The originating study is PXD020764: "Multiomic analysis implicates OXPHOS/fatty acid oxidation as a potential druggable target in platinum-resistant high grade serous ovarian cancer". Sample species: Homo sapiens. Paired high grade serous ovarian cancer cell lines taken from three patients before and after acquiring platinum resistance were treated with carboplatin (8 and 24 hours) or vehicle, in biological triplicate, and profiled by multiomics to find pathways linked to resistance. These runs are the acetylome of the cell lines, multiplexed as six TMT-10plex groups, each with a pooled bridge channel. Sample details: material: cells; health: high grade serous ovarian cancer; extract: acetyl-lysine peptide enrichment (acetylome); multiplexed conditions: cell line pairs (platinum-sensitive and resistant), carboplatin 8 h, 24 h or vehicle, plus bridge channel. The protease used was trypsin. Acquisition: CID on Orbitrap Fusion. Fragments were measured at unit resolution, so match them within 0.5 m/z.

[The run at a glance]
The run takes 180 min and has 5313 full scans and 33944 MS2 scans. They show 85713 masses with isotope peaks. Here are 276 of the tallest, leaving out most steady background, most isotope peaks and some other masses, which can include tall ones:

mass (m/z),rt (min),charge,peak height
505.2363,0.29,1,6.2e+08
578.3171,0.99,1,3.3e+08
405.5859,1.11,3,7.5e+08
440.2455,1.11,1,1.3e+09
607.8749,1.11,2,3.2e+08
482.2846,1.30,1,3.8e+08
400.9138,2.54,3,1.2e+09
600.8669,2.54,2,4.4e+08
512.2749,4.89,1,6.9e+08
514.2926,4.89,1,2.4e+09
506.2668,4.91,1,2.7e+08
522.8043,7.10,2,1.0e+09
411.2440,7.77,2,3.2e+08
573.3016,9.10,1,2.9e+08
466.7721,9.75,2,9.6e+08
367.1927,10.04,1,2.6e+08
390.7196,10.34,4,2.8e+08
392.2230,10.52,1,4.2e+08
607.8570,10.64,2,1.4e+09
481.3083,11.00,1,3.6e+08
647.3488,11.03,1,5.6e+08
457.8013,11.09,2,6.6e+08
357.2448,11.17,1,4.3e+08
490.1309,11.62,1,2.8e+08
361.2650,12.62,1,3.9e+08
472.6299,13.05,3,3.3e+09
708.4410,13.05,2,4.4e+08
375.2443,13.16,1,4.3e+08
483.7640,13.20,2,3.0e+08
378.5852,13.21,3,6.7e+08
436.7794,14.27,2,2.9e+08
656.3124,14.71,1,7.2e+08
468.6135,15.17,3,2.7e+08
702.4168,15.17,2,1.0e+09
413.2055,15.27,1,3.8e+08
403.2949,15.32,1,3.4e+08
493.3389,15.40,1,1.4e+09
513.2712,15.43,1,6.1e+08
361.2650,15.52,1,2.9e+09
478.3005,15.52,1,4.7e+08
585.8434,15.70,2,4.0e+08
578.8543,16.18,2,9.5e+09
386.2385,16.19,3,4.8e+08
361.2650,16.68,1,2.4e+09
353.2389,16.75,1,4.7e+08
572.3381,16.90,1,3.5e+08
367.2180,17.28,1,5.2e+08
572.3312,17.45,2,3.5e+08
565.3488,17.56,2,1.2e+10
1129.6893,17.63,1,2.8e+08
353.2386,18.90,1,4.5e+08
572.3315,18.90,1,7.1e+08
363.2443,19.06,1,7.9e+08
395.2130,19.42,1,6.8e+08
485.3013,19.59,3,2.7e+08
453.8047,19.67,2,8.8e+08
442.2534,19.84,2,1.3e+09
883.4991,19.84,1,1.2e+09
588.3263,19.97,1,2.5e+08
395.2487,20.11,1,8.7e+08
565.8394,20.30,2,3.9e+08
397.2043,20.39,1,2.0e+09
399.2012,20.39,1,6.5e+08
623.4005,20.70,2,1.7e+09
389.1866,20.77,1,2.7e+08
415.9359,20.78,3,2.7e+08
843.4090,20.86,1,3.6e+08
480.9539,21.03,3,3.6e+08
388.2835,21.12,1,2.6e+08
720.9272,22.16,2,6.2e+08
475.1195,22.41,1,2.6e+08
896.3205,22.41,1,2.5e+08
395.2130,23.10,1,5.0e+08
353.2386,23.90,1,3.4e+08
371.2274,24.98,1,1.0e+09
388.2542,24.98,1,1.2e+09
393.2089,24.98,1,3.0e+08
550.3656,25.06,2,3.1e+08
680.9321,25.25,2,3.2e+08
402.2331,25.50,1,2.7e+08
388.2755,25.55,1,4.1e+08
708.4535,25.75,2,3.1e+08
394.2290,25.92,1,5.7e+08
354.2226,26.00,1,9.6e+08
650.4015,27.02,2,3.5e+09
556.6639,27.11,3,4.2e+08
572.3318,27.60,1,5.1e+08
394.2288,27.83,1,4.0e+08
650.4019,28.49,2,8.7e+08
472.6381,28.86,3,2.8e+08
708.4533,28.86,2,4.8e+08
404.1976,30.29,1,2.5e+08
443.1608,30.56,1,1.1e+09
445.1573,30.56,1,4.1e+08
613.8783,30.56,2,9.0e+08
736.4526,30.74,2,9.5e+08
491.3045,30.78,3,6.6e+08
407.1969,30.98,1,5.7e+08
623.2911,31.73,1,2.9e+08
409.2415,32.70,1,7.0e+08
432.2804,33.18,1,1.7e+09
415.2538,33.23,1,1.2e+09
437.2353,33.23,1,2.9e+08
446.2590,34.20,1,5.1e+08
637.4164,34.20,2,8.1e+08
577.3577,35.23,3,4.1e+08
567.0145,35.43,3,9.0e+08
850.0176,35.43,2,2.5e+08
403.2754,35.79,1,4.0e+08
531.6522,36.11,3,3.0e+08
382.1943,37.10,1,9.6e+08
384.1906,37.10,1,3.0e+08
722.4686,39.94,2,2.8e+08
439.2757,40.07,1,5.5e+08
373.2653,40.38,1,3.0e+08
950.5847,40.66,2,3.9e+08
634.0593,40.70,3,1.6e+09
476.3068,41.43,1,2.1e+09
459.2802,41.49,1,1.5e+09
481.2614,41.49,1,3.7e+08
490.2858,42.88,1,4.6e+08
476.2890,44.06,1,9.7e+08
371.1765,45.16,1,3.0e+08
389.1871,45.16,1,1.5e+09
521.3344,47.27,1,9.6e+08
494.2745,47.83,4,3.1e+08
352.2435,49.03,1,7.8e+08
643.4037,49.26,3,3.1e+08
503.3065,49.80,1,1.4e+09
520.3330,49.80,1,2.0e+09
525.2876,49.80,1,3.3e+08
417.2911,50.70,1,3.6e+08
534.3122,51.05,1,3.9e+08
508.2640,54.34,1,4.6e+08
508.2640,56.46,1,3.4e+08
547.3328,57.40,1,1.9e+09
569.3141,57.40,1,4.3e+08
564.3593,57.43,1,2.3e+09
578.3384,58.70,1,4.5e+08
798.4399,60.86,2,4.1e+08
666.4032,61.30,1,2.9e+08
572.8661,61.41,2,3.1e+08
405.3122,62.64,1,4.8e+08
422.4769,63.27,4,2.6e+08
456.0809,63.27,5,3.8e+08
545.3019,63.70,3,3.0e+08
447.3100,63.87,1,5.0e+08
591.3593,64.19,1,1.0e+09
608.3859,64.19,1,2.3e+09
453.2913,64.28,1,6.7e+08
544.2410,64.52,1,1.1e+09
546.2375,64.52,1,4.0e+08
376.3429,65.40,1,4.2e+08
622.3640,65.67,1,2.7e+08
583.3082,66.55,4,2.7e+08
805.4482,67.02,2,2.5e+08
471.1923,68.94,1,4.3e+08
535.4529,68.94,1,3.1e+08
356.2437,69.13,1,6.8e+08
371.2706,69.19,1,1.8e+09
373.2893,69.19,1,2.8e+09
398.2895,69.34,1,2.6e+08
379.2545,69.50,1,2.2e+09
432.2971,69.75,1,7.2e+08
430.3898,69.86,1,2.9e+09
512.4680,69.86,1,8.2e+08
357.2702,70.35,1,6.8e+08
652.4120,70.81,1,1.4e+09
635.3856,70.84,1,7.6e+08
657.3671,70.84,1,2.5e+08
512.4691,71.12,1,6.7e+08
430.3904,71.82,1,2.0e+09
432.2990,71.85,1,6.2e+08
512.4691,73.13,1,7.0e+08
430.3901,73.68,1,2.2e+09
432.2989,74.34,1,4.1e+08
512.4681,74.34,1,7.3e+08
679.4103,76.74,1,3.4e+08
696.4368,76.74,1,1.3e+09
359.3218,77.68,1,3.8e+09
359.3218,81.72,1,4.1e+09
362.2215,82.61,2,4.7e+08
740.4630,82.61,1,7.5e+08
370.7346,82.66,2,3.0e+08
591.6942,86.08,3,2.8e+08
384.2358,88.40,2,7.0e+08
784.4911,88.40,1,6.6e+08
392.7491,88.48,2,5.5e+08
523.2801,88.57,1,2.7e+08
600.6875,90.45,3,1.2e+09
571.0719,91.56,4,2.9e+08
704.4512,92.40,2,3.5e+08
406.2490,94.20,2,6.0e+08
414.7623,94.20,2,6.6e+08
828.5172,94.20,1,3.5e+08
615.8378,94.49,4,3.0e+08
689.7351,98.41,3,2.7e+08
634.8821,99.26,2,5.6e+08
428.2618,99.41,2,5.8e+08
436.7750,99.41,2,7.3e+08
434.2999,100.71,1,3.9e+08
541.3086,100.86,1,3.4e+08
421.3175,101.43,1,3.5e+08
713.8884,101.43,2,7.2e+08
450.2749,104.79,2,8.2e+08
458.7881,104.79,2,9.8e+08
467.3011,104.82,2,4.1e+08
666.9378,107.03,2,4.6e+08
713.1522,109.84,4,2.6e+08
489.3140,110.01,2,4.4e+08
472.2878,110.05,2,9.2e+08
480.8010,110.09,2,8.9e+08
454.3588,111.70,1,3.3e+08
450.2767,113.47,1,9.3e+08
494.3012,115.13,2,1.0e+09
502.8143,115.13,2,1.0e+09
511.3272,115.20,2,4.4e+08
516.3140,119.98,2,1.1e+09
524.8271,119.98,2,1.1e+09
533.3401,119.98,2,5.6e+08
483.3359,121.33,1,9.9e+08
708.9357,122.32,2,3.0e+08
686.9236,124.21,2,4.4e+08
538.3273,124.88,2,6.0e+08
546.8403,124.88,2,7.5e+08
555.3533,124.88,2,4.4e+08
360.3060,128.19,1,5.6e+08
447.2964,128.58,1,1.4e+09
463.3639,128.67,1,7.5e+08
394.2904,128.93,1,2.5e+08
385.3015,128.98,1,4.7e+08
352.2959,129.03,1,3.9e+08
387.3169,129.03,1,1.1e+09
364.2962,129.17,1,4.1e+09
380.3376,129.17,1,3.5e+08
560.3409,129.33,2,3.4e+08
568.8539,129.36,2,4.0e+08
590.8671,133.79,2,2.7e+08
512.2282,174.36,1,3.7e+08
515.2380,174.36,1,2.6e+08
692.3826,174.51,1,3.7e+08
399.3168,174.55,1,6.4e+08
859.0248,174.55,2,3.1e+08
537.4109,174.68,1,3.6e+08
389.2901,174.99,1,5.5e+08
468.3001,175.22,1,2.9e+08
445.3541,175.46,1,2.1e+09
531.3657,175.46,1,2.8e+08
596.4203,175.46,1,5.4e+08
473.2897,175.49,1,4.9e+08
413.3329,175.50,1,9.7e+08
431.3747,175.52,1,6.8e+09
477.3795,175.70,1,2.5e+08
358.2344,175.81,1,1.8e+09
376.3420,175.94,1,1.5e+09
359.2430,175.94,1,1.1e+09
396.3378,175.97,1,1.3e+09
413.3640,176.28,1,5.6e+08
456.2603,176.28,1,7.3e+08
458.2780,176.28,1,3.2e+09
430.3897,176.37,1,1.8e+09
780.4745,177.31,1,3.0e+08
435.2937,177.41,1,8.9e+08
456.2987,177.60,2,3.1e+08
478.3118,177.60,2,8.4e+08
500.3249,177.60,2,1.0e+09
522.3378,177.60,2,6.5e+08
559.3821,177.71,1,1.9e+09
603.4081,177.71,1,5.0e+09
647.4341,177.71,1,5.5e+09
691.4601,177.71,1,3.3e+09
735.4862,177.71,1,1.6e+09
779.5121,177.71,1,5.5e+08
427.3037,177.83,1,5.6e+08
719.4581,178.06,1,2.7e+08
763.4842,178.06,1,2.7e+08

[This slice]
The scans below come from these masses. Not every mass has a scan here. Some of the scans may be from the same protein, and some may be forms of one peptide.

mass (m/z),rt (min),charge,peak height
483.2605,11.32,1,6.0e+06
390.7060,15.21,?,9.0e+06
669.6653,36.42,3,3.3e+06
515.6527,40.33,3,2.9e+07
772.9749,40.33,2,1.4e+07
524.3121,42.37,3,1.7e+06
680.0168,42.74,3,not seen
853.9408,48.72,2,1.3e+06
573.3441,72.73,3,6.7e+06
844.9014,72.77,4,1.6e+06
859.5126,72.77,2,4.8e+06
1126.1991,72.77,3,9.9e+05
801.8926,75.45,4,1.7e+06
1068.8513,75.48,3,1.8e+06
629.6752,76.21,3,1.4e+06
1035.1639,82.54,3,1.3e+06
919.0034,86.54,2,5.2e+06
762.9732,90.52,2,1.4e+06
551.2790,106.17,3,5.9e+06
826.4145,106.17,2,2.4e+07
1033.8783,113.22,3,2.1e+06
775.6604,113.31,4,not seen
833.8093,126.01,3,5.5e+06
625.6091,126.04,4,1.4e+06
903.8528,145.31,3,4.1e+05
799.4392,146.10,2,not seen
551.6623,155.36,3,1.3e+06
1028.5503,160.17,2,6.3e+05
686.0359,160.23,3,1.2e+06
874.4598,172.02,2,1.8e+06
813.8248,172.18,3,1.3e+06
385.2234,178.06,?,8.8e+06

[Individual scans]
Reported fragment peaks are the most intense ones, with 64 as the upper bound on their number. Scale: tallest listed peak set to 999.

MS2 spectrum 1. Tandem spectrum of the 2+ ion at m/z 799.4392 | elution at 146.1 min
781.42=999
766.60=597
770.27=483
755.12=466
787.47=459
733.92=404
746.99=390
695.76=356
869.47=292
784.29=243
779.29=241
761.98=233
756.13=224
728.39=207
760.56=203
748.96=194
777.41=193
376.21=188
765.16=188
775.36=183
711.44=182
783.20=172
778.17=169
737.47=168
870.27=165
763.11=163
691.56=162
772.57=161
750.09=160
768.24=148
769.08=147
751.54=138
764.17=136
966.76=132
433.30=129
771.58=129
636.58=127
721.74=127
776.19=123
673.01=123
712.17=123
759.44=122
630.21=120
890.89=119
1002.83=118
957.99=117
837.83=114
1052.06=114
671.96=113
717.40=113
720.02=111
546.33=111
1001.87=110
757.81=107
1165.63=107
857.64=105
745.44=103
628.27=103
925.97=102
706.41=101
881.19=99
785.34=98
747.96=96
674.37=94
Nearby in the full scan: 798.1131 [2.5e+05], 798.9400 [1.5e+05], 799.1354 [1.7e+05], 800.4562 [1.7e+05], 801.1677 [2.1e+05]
Candidates: unknown

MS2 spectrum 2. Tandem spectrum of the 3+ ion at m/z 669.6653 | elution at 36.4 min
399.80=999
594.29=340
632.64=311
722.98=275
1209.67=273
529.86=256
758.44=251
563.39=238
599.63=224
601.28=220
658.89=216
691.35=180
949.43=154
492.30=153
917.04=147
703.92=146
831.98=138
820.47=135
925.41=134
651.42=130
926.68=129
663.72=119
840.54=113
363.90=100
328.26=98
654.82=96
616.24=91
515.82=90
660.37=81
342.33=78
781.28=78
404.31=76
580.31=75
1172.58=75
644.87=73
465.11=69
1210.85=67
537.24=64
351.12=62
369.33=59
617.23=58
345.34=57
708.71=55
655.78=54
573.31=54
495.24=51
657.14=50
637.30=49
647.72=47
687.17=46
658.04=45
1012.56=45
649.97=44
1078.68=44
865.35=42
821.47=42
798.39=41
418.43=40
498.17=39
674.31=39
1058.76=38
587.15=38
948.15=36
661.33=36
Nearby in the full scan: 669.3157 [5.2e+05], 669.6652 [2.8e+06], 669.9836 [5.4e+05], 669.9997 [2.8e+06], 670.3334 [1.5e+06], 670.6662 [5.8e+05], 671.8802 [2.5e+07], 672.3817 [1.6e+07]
Candidates:
* [+229.1629]-RPAEDMEEEQAFK[+42.0106]R [99%]
Peaks accounted for: 328.26: y2-NH3 | 342.33: b4^2 | 345.34: y2 | 399.80: b5^2 | 492.30: y3 | 529.86: b7^2 | 563.39: y4 | 594.29: b8^2 | 658.89: b9^2 | 663.72: parent-H2O^3 | 691.35: y5 | 722.98: b10^2 | 758.44: b11^2 | 798.39: b5 | 820.47: y6 | 821.47: y6 iso1 | 831.98: b12^2 | 917.04: b13^2 | 949.43: y7 | 1078.68: y8 | 1209.67: y9 | 1210.85: y9 iso1

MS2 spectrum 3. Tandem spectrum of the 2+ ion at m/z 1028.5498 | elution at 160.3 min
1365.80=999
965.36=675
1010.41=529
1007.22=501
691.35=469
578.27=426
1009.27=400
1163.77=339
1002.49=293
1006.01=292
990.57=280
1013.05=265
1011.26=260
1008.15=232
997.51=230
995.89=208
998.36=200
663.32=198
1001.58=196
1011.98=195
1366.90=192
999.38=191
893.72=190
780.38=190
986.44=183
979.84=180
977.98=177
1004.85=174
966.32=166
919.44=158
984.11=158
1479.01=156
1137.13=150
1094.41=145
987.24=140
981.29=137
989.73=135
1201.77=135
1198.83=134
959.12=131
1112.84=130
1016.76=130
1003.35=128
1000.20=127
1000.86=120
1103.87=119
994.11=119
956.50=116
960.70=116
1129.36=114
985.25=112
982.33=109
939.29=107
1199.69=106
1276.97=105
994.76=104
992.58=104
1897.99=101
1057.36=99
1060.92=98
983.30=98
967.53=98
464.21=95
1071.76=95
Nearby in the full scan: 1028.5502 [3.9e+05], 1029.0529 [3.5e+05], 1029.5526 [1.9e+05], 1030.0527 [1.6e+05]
Candidates:
* [+229.1629]-SFNLPMLMLGGGGYTIR [90%]
Peaks accounted for: 464.21: b2 | 578.27: b3 | 663.32: a4 | 691.35: b4 | 780.38: y8 | 893.72: y9 | 919.44: b6 | 1163.77: b8 | 1365.80: y13 | 1366.90: y13 iso1 | 1479.01: y14

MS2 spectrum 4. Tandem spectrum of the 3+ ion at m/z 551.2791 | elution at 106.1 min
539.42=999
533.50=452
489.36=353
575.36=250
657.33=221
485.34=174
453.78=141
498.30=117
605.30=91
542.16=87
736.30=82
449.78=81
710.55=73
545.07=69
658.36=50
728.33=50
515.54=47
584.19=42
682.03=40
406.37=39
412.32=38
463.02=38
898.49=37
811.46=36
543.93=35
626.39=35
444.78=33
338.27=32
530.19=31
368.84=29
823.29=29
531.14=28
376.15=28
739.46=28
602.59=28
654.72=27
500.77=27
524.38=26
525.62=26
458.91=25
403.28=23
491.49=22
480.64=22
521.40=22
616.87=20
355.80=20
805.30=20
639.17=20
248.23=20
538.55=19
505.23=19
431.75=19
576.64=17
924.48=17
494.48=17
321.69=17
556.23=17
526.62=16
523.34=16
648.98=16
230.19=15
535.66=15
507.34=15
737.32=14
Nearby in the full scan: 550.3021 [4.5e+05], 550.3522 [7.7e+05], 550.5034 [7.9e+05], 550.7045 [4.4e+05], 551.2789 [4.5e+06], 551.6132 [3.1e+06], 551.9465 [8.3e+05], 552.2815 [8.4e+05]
Candidates:
* [+229.1629]-MMLMSTATAFYR [99%]
Peaks accounted for: 338.27: y2 | 449.78: y8-H2O^2 | 453.78: b6-H2O^2 | 458.91: y8^2 | 485.34: y3 | 489.36: b7-H2O^2 | 498.30: b7^2 | 524.38: y9^2 | 575.36: b9-H2O^2 | 605.30: b3 | 657.33: y5 | 658.36: y5 iso1 | 728.33: y6 | 736.30: b4 | 737.32: b4 iso1 | 739.46: b11^2 | 823.29: b5

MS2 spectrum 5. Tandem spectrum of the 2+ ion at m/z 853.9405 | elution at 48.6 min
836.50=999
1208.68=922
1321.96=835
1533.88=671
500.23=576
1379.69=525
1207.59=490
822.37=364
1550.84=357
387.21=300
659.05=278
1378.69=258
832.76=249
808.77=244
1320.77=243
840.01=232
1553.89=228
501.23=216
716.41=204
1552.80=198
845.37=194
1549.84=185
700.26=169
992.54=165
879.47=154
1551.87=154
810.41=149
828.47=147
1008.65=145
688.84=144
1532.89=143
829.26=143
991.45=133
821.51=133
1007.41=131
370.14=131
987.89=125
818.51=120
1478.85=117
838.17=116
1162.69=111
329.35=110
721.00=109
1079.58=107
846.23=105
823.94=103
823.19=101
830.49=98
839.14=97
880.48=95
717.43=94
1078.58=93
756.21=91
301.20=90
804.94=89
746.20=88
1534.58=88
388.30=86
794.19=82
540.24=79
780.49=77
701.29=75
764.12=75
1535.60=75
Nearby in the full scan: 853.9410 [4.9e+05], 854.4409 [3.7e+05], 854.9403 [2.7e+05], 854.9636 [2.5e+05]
Candidates:
* [+229.1629]-VGC[+57.0215]K[+42.0106]YQAEIPDR [99%]
Peaks accounted for: 301.20: a1 | 329.35: b1 | 370.14: y3-NH3 | 387.21: y3 | 388.30: y3 iso1 | 500.23: y4 | 501.23: y4 iso1 | 540.24: b7^2 | 700.26: y6 | 701.29: y6 iso1 | 716.41: b4 | 717.43: b4 iso1 | 810.41: y7-H2O | 828.47: y7 | 879.47: b5 | 880.48: b5 iso1 | 991.45: y8 | 1007.41: b6 | 1078.58: b7 | 1207.59: b8 | 1320.77: b9 | 1321.96: y10 | 1378.69: y11 | 1532.89: b11

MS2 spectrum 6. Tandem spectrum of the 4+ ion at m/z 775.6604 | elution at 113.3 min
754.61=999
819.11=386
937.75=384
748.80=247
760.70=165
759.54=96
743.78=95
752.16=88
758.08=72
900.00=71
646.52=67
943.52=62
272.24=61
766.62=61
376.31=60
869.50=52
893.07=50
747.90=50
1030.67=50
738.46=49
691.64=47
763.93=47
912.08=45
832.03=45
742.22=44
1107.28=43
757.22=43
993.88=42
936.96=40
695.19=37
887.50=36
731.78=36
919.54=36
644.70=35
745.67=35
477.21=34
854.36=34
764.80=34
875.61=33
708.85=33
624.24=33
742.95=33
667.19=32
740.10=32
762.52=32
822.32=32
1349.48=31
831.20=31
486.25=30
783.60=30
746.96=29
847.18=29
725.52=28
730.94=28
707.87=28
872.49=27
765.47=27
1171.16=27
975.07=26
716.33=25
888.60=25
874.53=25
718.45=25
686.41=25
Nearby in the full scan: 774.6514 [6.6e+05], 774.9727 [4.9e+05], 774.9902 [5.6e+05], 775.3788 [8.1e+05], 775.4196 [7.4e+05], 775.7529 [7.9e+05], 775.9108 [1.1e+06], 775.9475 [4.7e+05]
Candidates:
* [+229.1629]-K[+229.1629]LEFSPQTLC[+57.0215]C[+57.0215]YGK[+42.0106]QLC[+57.0215]TIPR [99%]
Peaks accounted for: 272.24: y2 | 486.25: y4 | 646.52: y5 | 752.16: b9^2 | 759.54: y6 | 819.11: b16^3 | 832.03: b10^2 | 887.50: y7 | 888.60: y7 iso1 | 912.08: b11^2 | 937.75: b19-H2O^3 | 1107.28: b14^2 | 1171.16: b15^2

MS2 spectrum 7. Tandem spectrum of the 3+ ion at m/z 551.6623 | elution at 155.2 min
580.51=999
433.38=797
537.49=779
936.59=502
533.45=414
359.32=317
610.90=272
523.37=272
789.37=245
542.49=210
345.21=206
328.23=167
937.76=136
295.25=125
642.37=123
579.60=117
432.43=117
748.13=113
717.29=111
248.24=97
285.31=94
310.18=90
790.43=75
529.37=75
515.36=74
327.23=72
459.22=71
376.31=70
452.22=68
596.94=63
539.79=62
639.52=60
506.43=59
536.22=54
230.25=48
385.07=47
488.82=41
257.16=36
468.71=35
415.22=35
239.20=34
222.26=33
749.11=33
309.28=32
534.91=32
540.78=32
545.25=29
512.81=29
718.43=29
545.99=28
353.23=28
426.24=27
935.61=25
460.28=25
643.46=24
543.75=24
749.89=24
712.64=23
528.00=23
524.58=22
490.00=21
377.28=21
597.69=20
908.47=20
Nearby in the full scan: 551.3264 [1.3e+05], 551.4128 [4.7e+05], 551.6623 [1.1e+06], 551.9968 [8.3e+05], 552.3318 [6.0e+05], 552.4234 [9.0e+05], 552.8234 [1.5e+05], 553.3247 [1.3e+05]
Candidates:
* [+229.1629]-WLLFFHFGK[+229.1629] [99%]
Peaks accounted for: 359.32: y4^2 | 376.31: y1 | 377.28: y1 iso1 | 433.38: y2 | 506.43: y6^2 | 529.37: b2 | 537.49: b6^2 | 580.51: y3 | 610.90: b7^2 | 639.52: b8^2 | 642.37: b3 | 643.46: b3 iso1 | 717.29: y4 | 718.43: y4 iso1 | 789.37: b4 | 790.43: b4 iso1 | 936.59: b5 | 937.76: b5 iso1

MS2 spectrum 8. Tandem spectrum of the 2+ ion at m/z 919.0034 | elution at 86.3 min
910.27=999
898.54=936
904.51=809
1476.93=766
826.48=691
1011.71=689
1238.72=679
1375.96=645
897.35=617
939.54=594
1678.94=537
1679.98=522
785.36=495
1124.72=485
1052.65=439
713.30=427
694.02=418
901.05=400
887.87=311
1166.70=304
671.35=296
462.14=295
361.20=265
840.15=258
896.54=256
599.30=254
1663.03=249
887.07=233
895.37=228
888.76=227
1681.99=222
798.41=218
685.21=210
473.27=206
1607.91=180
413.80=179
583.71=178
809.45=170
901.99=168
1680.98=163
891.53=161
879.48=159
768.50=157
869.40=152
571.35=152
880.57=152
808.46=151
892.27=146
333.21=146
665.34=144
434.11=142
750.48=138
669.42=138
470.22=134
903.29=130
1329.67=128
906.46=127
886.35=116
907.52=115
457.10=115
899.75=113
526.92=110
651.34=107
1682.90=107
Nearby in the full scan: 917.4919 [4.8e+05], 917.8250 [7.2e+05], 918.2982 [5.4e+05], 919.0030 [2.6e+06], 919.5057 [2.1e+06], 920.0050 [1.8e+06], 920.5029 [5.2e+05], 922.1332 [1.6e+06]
Candidates:
* [+229.1629]-MTHNLLLNYGLYR [99%]
Peaks accounted for: 333.21: a1 | 361.20: b1 | 462.14: b2 | 526.92: b7^2 | 571.35: a3 | 599.30: b3 | 671.35: y5 | 694.02: b10^2 | 713.30: b4 | 750.48: b11^2 | 768.50: y6-NH3 | 785.36: y6 | 798.41: a5 | 808.46: b5-H2O | 809.45: b5-NH3 | 826.48: b5 | 898.54: y7 | 910.27: parent-H2O^2 | 939.54: b6 | 1011.71: y8 | 1052.65: b7 | 1124.72: y9 | 1166.70: b8 | 1238.72: y10 | 1329.67: b9 | 1375.96: y11 | 1476.93: y12 | 1663.03: b12

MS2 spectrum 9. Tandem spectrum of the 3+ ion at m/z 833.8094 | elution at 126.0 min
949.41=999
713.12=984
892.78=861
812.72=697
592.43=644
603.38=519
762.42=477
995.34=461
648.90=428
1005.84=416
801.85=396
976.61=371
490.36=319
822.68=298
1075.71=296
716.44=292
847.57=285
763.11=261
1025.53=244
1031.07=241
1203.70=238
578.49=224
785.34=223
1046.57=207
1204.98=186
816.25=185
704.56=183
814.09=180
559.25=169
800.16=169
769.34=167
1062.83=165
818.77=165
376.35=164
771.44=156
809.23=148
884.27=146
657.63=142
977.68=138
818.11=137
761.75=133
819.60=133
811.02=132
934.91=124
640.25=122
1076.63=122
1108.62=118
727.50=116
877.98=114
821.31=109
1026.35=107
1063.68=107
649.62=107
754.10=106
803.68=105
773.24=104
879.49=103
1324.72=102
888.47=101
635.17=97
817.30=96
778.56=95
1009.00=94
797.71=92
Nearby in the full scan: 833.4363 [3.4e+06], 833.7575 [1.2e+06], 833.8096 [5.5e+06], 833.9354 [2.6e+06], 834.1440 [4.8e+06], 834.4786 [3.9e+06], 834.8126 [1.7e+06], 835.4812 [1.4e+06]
Candidates:
* [+229.1629]-AIGISNFNHLQVEMILNK[+229.1629] [99%]
Peaks accounted for: 376.35: y1 | 490.36: y2 | 592.43: b9^2 | 603.38: y3 | 648.90: b10^2 | 713.12: b11^2 | 716.44: y4 | 727.50: y10^2 | 762.42: b12^2 | 818.11: b13-H2O^2 | 847.57: y5 | 892.78: b14^2 | 949.41: b15^2 | 976.61: y6 | 977.68: y6 iso1 | 1005.84: b16^2 | 1046.57: b8 | 1062.83: b17^2 | 1075.71: y7 | 1076.63: y7 iso1 | 1203.70: y8

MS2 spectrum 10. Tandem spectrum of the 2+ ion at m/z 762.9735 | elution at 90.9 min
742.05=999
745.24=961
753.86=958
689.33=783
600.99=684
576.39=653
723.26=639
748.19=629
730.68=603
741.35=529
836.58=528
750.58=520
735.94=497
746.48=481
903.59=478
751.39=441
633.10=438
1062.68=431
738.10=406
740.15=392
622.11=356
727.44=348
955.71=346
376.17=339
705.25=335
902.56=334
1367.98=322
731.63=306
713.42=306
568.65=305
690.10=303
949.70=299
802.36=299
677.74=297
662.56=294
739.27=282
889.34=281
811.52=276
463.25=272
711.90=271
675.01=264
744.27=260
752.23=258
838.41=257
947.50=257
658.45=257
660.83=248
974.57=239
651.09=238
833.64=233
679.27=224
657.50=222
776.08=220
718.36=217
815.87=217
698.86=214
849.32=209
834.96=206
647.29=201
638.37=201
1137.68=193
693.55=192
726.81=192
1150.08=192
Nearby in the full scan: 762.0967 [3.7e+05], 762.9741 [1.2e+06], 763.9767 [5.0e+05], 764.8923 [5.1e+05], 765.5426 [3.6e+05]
Candidates:
* [+229.1629]-ASYATIILSK[+229.1629] [99%]
Peaks accounted for: 376.17: y1 | 463.25: y2 | 576.39: y3 | 622.11: b4 | 689.33: y4 | 723.26: b5 | 753.86: parent-H2O^2 | 802.36: y5 | 836.58: b6 | 903.59: y6 | 949.70: b7 | 974.57: y7 | 1062.68: b8 | 1137.68: y8

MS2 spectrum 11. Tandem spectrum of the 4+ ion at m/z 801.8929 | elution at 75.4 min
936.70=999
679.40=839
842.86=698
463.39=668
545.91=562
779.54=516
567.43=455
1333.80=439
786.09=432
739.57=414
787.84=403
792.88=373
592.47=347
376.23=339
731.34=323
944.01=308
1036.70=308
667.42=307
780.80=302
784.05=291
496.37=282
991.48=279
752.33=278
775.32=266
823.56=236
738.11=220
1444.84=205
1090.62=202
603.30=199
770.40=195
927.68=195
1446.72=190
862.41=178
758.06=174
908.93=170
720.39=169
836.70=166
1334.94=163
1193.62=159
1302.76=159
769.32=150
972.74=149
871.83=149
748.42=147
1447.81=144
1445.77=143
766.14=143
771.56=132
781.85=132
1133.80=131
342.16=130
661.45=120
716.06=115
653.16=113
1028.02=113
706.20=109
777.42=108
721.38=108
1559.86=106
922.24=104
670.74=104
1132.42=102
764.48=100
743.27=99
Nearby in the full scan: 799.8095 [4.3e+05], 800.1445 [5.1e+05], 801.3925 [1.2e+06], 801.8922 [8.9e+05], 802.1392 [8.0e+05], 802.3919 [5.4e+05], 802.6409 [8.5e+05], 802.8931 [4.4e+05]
Candidates:
* [+229.1629]-MEAK[+42.0106]MEVDQPEPADTQPEDISESK[+229.1629] [99%]
Peaks accounted for: 376.23: y1 | 463.39: y2 | 496.37: b6^2 | 545.91: b7^2 | 567.43: y8^2 | 592.47: y3 | 603.30: b8^2 | 661.45: y4-H2O | 667.42: b9^2 | 679.40: y4 | 716.06: b10^2 | 731.34: b4 | 739.57: y11^2 | 766.14: y12-H2O^2 | 775.32: y12^2 | 780.80: b11^2 | 823.56: y13^2 | 862.41: b5 | 922.24: b14^2 | 927.68: y15-H2O^2 | 936.70: y15^2 | 972.74: b15^2 | 991.48: b6 | 1036.70: y7 or b16^2 | 1090.62: b7 | 1133.80: y8 | 1333.80: b9 | 1334.94: b9 iso1 | 1559.86: b11

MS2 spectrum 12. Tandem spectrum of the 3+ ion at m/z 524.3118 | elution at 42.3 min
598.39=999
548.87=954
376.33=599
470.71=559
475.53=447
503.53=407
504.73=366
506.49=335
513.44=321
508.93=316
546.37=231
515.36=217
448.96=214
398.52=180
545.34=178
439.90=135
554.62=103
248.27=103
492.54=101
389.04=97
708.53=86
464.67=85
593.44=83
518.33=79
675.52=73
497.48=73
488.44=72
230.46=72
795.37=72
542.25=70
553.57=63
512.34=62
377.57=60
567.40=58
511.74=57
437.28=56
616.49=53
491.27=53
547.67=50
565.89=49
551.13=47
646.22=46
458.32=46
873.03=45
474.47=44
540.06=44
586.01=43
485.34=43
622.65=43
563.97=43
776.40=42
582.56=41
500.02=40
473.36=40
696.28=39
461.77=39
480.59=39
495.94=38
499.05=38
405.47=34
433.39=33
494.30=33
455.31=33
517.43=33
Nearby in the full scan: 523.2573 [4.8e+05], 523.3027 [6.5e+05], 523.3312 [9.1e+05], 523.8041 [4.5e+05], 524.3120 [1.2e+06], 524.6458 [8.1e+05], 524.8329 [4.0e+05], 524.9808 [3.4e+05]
Candidates:
* [+229.1629]-SPPGQVTEAVK[+229.1629] [90%]
Peaks accounted for: 376.33: y1 | 389.04: y5^2 | 398.52: b6^2 | 439.90: b7-H2O^2 | 448.96: b7^2 | 475.53: y2 | 513.44: b8^2 | 546.37: y3 | 548.87: b9^2 | 598.39: b10^2 | 675.52: y4 | 776.40: y5

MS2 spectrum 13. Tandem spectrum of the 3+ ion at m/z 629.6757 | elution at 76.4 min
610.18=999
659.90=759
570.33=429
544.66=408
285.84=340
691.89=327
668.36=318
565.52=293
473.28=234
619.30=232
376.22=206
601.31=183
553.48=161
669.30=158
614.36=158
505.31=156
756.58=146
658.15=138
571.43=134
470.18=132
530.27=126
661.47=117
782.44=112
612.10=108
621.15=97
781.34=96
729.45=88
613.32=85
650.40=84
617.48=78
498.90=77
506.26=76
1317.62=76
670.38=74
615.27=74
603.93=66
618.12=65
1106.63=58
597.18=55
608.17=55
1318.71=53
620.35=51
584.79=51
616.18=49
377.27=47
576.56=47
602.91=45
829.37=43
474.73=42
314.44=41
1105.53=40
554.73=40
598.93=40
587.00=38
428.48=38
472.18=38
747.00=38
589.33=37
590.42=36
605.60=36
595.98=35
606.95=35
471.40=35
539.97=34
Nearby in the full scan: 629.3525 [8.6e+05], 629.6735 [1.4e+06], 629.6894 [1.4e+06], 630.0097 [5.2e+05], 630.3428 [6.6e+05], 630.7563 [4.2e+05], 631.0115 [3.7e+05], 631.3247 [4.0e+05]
Candidates:
* [+229.1629]-MDLAPSK[+42.0106]DMGPPK[+229.1629] [99%]
Peaks accounted for: 285.84: y3^2 | 376.22: y1 | 377.27: y1 iso1 | 473.28: y2 | 565.52: b8^2 | 570.33: y3 | 571.43: y3 iso1 | 589.33: b3 | 614.36: y9^2 | 729.45: a5 | 756.58: b12^2 | 1317.62: b10 | 1318.71: b10 iso1

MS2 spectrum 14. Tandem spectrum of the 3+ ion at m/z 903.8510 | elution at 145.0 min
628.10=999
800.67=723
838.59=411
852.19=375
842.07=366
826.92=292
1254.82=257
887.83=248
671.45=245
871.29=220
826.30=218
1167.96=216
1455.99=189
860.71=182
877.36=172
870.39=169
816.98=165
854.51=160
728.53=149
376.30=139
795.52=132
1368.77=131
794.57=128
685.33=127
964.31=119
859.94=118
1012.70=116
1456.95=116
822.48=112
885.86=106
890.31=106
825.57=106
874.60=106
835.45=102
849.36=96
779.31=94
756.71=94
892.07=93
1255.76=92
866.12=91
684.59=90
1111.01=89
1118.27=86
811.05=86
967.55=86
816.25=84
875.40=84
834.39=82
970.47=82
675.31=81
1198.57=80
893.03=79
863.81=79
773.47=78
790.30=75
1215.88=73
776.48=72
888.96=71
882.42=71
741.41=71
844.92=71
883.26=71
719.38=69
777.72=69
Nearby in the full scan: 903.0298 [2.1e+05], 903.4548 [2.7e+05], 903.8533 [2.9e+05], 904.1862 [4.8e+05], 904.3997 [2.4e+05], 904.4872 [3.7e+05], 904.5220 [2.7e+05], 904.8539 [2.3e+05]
Relative to scan 12, the neutral mass is about 1138.62 Da heavier. Shared peaks include that scan's y1, y4 and y5. Shifted by that mass, divided by the ion's charge: scan 12's b6^2 to 967.55 (b16^2 here), b9^2 to 1118.27 (b19^2 here), b10^2 to 1167.96 (b20^2 here).
Candidates:
* [+229.1629]-MPILGLGTWK[+42.0106]SPPGQVTEAVK[+229.1629] [99%]
Peaks accounted for: 376.30: y1 | 628.10: y10^2 | 671.45: y11^2 | 675.31: y4 | 719.38: b11-H2O^2 | 728.53: b11^2 | 741.41: b5 | 756.71: y12^2 | 776.48: y5 | 825.57: b13^2 | 844.92: b14-H2O^2 | 849.36: y13^2 | 854.51: b6 | 967.55: b16^2 | 1012.70: b8 | 1118.27: b19^2 | 1167.96: b20^2 | 1198.57: b9 | 1254.82: y10 | 1255.76: y10 iso1 | 1368.77: b10 | 1455.99: b11 | 1456.95: b11 iso1

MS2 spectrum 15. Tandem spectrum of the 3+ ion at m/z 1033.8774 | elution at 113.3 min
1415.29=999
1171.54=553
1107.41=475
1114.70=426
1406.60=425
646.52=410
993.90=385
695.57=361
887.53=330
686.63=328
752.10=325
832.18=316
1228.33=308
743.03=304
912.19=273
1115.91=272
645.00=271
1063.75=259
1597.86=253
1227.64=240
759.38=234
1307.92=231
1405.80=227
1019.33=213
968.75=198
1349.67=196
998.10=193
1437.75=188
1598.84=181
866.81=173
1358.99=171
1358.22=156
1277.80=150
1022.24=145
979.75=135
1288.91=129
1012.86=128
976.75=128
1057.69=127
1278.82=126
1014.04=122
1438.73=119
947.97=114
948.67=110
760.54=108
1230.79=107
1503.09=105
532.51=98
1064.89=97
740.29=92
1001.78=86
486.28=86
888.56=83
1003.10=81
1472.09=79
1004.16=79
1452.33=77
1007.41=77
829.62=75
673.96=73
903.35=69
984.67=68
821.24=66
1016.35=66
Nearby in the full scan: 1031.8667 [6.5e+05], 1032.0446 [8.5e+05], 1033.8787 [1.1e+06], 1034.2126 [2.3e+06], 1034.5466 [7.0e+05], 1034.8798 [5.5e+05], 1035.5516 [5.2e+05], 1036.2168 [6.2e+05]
The same neutral mass as scan 6, in a different charge state and at about the same time. The peaks in common include that scan's b10^2, b11^2, b14^2, b15^2, y4, y5, y6 and y7.
Candidates:
* [+229.1629]-K[+229.1629]LEFSPQTLC[+57.0215]C[+57.0215]YGK[+42.0106]QLC[+57.0215]TIPR [99%]
Peaks accounted for: 486.28: y4 | 532.51: b5^2 | 645.00: b7^2 | 646.52: y5 | 695.57: b8^2 | 752.10: b9^2 | 759.38: y6 | 760.54: y6 iso1 | 829.62: b3 | 832.18: b10^2 | 887.53: y7 | 888.56: y7 iso1 | 903.35: b11-H2O^2 | 912.19: b11^2 | 948.67: a4 | 976.75: b4 | 984.67: b12-H2O^2 | 993.90: b12^2 | 1019.33: y16^2 | 1022.24: b13^2 | 1057.69: y8 | 1063.75: b5 | 1064.89: b5 iso1 | 1107.41: b14^2 | 1114.70: y9 | 1171.54: b15^2 | 1227.64: b16^2 | 1277.80: y10 | 1278.82: y10 iso1 | 1288.91: b7 | 1307.92: b17^2 | 1358.22: b18^2 | 1405.80: b19-H2O^2 | 1437.75: y11 | 1438.73: y11 iso1 | 1503.09: b9 | 1597.86: y12 | 1598.84: y12 iso1

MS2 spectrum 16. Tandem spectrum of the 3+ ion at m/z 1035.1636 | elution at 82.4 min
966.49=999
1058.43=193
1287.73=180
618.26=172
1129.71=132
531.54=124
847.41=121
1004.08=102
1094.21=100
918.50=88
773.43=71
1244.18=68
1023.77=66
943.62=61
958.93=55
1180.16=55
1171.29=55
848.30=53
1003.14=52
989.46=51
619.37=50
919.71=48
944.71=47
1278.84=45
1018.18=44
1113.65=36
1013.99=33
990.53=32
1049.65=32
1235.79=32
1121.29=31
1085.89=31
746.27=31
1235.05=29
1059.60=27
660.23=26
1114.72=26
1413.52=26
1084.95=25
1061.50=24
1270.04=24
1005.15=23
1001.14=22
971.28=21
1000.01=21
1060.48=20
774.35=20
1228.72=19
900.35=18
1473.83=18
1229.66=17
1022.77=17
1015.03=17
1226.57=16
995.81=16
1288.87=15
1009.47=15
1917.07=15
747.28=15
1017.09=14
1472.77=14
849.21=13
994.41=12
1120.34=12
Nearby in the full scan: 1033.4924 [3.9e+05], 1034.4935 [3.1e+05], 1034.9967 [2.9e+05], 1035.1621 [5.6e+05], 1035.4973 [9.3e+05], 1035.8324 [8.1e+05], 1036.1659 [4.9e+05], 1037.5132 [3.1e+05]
Candidates:
* [+229.1629]-MEK[+42.0106]LGLGLDDESNNQQAAATQSPGDSR [99%]
Peaks accounted for: 618.26: y6 | 619.37: y6 iso1 | 660.23: b3 | 746.27: y7 | 747.28: y7 iso1 | 773.43: b4 | 774.35: b4 iso1 | 847.41: y8 | 848.30: y8 iso1 | 918.50: y9 | 943.62: b6 | 944.71: b6 iso1 | 989.46: y10 | 990.53: y10 iso1 | 1058.43: b17^2 | 1113.65: b8 | 1114.72: b8 iso1 | 1228.72: b9 | 1229.66: b9 iso1 | 1472.77: b11

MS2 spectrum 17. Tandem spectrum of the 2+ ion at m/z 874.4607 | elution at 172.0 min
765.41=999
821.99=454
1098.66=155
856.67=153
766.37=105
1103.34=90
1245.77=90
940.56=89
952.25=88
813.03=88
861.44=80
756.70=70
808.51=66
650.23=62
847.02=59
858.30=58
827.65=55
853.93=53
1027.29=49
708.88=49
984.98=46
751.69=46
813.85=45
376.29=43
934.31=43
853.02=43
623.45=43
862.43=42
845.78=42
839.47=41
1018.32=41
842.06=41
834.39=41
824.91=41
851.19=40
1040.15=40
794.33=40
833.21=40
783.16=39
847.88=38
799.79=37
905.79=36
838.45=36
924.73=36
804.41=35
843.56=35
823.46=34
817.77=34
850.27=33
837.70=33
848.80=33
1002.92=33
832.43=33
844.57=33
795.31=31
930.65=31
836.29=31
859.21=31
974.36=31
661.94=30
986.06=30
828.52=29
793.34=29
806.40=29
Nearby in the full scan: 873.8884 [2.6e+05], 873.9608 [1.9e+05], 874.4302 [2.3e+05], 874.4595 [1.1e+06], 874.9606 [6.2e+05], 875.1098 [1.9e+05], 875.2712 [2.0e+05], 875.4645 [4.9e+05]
Candidates:
* [+229.1629]-ALYDTFSAFGNILS [80%]
* another sequence or form [20%]
Peaks accounted for: 765.41: a5 | 808.51: y8 | 940.56: b6 | 1098.66: b8 | 1245.77: b9

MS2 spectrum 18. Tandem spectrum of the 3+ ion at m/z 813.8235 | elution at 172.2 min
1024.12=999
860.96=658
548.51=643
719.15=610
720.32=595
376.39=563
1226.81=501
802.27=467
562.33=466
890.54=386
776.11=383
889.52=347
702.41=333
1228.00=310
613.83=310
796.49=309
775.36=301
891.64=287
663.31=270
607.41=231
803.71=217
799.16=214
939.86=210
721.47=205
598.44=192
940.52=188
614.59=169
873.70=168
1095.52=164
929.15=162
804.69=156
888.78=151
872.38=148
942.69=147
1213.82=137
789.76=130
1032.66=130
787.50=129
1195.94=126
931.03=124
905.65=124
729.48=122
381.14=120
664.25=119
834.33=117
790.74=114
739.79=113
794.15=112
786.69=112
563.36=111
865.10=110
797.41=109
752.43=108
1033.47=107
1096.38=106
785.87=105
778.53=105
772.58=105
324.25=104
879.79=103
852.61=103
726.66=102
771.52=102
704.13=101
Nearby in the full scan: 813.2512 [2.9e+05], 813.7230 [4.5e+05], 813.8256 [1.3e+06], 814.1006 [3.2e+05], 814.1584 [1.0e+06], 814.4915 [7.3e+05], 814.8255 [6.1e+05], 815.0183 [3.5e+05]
Candidates:
* [+229.1629]-LLLNNGAK[+42.0106]MPILGLGTWK[+229.1629] [99%]
Peaks accounted for: 376.39: y1 | 548.51: b8^2 or y13^3 | 562.33: y2 | 563.36: y2 iso1 | 607.41: y9^2 | 613.83: b9^2 | 663.31: y3 | 664.25: y3 iso1 | 719.15: b11^2 | 775.36: b12^2 | 860.96: b14^2 | 889.52: b15^2 | 890.54: y6 | 939.86: b16^2 | 1032.66: b17^2 | 1095.52: b8 | 1096.38: b8 iso1 | 1213.82: y9 | 1226.81: b9 | 1228.00: b9 iso1

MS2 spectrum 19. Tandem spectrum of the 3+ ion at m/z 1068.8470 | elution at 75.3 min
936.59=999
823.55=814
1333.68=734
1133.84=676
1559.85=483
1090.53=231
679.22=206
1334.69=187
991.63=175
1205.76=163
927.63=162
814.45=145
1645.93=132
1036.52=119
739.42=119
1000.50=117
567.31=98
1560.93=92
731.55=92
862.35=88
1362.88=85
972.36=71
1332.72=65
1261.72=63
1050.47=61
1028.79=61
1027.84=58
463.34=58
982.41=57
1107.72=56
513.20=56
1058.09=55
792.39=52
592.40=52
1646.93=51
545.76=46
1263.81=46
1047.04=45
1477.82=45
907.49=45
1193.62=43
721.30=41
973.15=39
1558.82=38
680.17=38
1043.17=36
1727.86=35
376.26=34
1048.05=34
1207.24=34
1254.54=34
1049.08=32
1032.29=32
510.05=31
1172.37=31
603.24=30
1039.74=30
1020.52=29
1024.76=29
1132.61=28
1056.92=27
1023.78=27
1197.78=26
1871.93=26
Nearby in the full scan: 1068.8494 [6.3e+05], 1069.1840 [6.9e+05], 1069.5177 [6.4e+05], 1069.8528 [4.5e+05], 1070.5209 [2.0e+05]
The same neutral mass as scan 11, at another charge and at about the same time. The peaks in common include scan 11's y2, y3, y4, y8, y8^2, y11^2, y13^2 and y15^2.
Candidates:
* [+229.1629]-MEAK[+42.0106]MEVDQPEPADTQPEDISESK[+229.1629] [99%]
Peaks accounted for: 376.26: y1 | 463.34: y2 | 567.31: y8^2 | 592.40: y3 | 679.22: y4 | 680.17: y4 iso1 | 731.55: b4 | 739.42: y11^2 | 792.39: y5 | 814.45: y13-H2O^2 | 823.55: y13^2 | 862.35: b5 | 907.49: y6 | 927.63: y15-H2O^2 | 936.59: y15^2 | 991.63: b6 | 1000.50: y16^2 | 1036.52: y7 or b16^2 | 1058.09: y17^2 | 1090.53: b7 | 1107.72: y18^2 | 1133.84: y8 | 1172.37: y19^2 | 1205.76: b8 | 1207.24: b19^2 | 1261.72: y9 | 1263.81: b20^2 | 1333.68: b9 | 1334.69: b9 iso1 | 1362.88: y10 | 1477.82: y11 | 1559.85: b11 | 1560.93: b11 iso1 | 1645.93: y13 | 1646.93: y13 iso1 | 1727.86: b13 | 1871.93: y15

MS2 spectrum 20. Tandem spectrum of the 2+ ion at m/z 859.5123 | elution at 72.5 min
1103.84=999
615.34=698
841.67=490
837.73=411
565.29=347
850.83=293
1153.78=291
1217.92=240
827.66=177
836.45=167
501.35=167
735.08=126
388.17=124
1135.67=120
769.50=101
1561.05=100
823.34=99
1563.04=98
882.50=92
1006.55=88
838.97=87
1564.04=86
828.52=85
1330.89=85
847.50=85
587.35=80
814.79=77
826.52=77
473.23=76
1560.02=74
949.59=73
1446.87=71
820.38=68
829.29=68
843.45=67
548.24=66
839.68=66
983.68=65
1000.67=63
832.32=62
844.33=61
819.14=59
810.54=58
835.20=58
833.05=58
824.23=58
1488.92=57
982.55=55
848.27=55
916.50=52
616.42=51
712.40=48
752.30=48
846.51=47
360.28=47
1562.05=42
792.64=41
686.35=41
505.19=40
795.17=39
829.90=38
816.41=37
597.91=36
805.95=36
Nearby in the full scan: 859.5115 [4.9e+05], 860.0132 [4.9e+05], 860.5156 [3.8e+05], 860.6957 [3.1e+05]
Candidates:
* [+229.1629]-GTLNPGLTK[+42.0106]PPVPR [99%]
Peaks accounted for: 360.28: a2 | 388.17: b2 | 473.23: a3 | 501.35: b3 | 548.24: y5-NH3 | 565.29: y5 | 587.35: a4 | 615.34: b4 | 616.42: b4 iso1 | 712.40: b5 | 752.30: b6-NH3 | 769.50: b6 | 836.45: y7 | 882.50: b7 | 949.59: y8 | 983.68: b8 | 1006.55: y9 | 1103.84: y10 | 1135.67: b9-H2O | 1153.78: b9 | 1330.89: y12 | 1446.87: b12

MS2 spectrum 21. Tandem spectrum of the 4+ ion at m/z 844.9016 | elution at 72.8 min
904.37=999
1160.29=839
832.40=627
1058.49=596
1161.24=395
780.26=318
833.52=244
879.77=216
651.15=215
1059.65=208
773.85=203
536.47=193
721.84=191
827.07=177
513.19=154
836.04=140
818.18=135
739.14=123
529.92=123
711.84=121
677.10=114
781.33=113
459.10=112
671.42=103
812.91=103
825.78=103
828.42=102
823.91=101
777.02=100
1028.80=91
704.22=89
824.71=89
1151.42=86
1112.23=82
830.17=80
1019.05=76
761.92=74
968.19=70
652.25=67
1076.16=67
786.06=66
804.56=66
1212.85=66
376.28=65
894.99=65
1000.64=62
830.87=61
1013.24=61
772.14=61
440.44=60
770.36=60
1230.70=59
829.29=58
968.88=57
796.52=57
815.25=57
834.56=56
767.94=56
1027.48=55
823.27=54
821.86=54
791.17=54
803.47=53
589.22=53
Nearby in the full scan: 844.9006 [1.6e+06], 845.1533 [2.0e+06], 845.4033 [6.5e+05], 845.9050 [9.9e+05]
Candidates:
* [+229.1629]-MEVDQPEPADTQPEDISESK[+42.0106]VEDC[+57.0215]K[+229.1629] [99%]
Peaks accounted for: 376.28: y1 | 440.44: y5^2 | 529.92: b7^2 | 536.47: y2 | 589.22: b3 | 651.15: y3 | 652.25: y3 iso1 | 671.42: b10^2 | 677.10: y9^2 | 704.22: b4 | 773.85: y18^3 | 777.02: b12-H2O^2 | 780.26: y4 | 781.33: y4 iso1 | 786.06: b12^2 | 832.40: b5 | 833.52: b5 iso1 | 904.37: y13^2 | 968.19: y14^2 | 1013.24: b16^2 | 1058.49: b7 | 1059.65: b7 iso1 | 1076.16: y16^2 | 1160.29: y18^2

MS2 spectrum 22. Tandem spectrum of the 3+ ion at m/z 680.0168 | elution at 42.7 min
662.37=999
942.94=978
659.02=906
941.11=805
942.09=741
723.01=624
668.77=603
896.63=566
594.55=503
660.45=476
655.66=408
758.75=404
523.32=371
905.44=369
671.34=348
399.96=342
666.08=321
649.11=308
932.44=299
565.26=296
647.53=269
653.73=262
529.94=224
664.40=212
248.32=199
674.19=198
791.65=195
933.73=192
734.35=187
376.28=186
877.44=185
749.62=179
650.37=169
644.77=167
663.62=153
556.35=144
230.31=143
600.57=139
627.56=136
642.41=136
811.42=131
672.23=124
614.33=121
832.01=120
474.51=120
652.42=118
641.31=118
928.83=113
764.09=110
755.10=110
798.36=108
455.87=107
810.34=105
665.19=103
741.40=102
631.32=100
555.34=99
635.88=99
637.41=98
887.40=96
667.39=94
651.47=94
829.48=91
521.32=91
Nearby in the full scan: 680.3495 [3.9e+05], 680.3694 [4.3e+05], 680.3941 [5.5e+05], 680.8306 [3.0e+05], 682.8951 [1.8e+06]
Compared with scan 2, this peptide measures about 31.05 Da heavier. The peaks in common include scan 2's b5, b5^2, b7^2, b9^2, b10^2, b11^2 and b12^2. Shifted by that mass: that scan's y2 to 376.28 (y1 here), y3 to 523.32 (y2 here).
Candidates:
* [+229.1629]-RPAEDMEEEQAFK[+229.1629] [98%]
Peaks accounted for: 376.28: y1 | 399.96: b5^2 | 523.32: y2 | 529.94: b7^2 | 555.34: y7^2 | 594.55: b8^2 or y3 | 659.02: b9^2 | 674.19: parent-H2O^3 | 723.01: b10^2 | 758.75: b11^2 | 798.36: b5 | 832.01: b12^2

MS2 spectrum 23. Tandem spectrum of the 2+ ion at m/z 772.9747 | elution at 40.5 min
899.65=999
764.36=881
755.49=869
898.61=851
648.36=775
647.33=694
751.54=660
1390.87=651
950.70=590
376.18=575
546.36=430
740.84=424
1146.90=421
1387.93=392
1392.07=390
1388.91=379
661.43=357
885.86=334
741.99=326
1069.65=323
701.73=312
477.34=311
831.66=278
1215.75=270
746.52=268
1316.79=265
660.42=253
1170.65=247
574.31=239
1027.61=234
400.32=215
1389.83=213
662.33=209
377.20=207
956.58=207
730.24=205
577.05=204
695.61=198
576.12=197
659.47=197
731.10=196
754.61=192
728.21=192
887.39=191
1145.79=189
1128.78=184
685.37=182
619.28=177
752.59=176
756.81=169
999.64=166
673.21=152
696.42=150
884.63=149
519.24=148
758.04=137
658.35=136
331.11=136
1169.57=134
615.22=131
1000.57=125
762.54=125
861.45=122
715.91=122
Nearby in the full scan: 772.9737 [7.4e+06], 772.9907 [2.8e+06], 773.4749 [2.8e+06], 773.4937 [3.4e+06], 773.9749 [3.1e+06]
Candidates:
* [+229.1629]-TSTGAPAAIK[+42.0106]K[+229.1629] [99%]
Peaks accounted for: 331.11: b1 | 376.18: y1 | 377.20: y1 iso1 | 400.32: b2-H2O | 519.24: b3 | 546.36: y2 | 576.12: b4 | 647.33: b5 | 659.47: y3 | 730.24: y4 | 764.36: parent-H2O^2 | 898.61: y6 | 999.64: b9 | 1000.57: b9 iso1 | 1169.57: b10

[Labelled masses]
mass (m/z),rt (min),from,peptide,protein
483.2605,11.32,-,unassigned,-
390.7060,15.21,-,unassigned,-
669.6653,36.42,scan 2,[+229.1629]-RPAEDMEEEQAFK[+42.0106]R,HNRNPK
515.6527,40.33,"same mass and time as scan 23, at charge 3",[+229.1629]-TSTGAPAAIK[+42.0106]K[+229.1629],CAPG
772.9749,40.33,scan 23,[+229.1629]-TSTGAPAAIK[+42.0106]K[+229.1629],CAPG
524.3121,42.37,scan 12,[+229.1629]-SPPGQVTEAVK[+229.1629],AKR1B1
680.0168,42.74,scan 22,[+229.1629]-RPAEDMEEEQAFK[+229.1629],HNRNPK
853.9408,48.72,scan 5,[+229.1629]-VGC[+57.0215]K[+42.0106]YQAEIPDR,MTA2
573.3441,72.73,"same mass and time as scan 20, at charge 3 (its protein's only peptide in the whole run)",[+229.1629]-GTLNPGLTK[+42.0106]PPVPR,MAML1 (rests on one peptide)
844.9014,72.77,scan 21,[+229.1629]-MEVDQPEPADTQPEDISESK[+42.0106]VEDC[+57.0215]K[+229.1629],EP300
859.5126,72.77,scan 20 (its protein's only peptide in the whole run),[+229.1629]-GTLNPGLTK[+42.0106]PPVPR,MAML1 (rests on one peptide)
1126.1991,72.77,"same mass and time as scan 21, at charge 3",[+229.1629]-MEVDQPEPADTQPEDISESK[+42.0106]VEDC[+57.0215]K[+229.1629],EP300
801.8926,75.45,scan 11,[+229.1629]-MEAK[+42.0106]MEVDQPEPADTQPEDISESK[+229.1629],EP300
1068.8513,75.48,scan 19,[+229.1629]-MEAK[+42.0106]MEVDQPEPADTQPEDISESK[+229.1629],EP300
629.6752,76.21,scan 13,[+229.1629]-MDLAPSK[+42.0106]DMGPPK[+229.1629],MAP4
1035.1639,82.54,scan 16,[+229.1629]-MEK[+42.0106]LGLGLDDESNNQQAAATQSPGDSR,EP300
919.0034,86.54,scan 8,[+229.1629]-MTHNLLLNYGLYR,HDAC1 (or a close relative)
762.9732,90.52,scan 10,[+229.1629]-ASYATIILSK[+229.1629],MGST1
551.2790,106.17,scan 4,[+229.1629]-MMLMSTATAFYR,MGST1
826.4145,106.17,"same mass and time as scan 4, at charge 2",[+229.1629]-MMLMSTATAFYR,MGST1
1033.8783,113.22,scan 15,[+229.1629]-K[+229.1629]LEFSPQTLC[+57.0215]C[+57.0215]YGK[+42.0106]QLC[+57.0215]TIPR,EP300
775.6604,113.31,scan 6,[+229.1629]-K[+229.1629]LEFSPQTLC[+57.0215]C[+57.0215]YGK[+42.0106]QLC[+57.0215]TIPR,EP300
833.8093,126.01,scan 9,[+229.1629]-AIGISNFNHLQVEMILNK[+229.1629],AKR1B1
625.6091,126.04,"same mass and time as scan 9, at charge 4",[+229.1629]-AIGISNFNHLQVEMILNK[+229.1629],AKR1B1
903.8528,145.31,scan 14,[+229.1629]-MPILGLGTWK[+42.0106]SPPGQVTEAVK[+229.1629],AKR1B1
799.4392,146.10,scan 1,unassigned,-
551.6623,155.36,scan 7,[+229.1629]-WLLFFHFGK[+229.1629],DNAJC10
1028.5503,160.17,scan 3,[+229.1629]-SFNLPMLMLGGGGYTIR,HDAC1
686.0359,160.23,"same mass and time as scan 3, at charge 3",[+229.1629]-SFNLPMLMLGGGGYTIR,HDAC1
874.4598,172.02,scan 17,[+229.1629]-ALYDTFSAFGNILS (uncertain),"PABPC1 (or a close relative), if the peptide is right"
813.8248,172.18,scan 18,[+229.1629]-LLLNNGAK[+42.0106]MPILGLGTWK[+229.1629],AKR1B1
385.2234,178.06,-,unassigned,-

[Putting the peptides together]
- Scans 2 and 22: 2 peptides of Heterogeneous nuclear ribonucleoprotein K (HNRNPK, P61978). These scans cover residues 22-35 of its 463 residues.
- Scans 3 and 8: 2 peptides of Histone deacetylase 1 (HDAC1, Q13547). These scans cover residues 37-49 and 290-306 of its 482 residues. 1 of the peptides could also come from a close relative.
- Scans 4 and 10: 2 peptides of Microsomal glutathione S-transferase 1 (MGST1, P10620). These scans cover residues 17-38 of its 155 residues.
- Scans 6, 11, 15, 16, 19 and 21: 4 peptides of Histone acetyltransferase p300 (EP300, Q09472). These scans cover residues 978-1006, 1167-1187 and 1705-1731 of its 2414 residues.
- Scans 9, 12, 14 and 18: 4 peptides of Aldo-keto reductase family 1 member B1 (AKR1B1, P15121). These scans cover residues 5-33 and 156-173 of its 316 residues.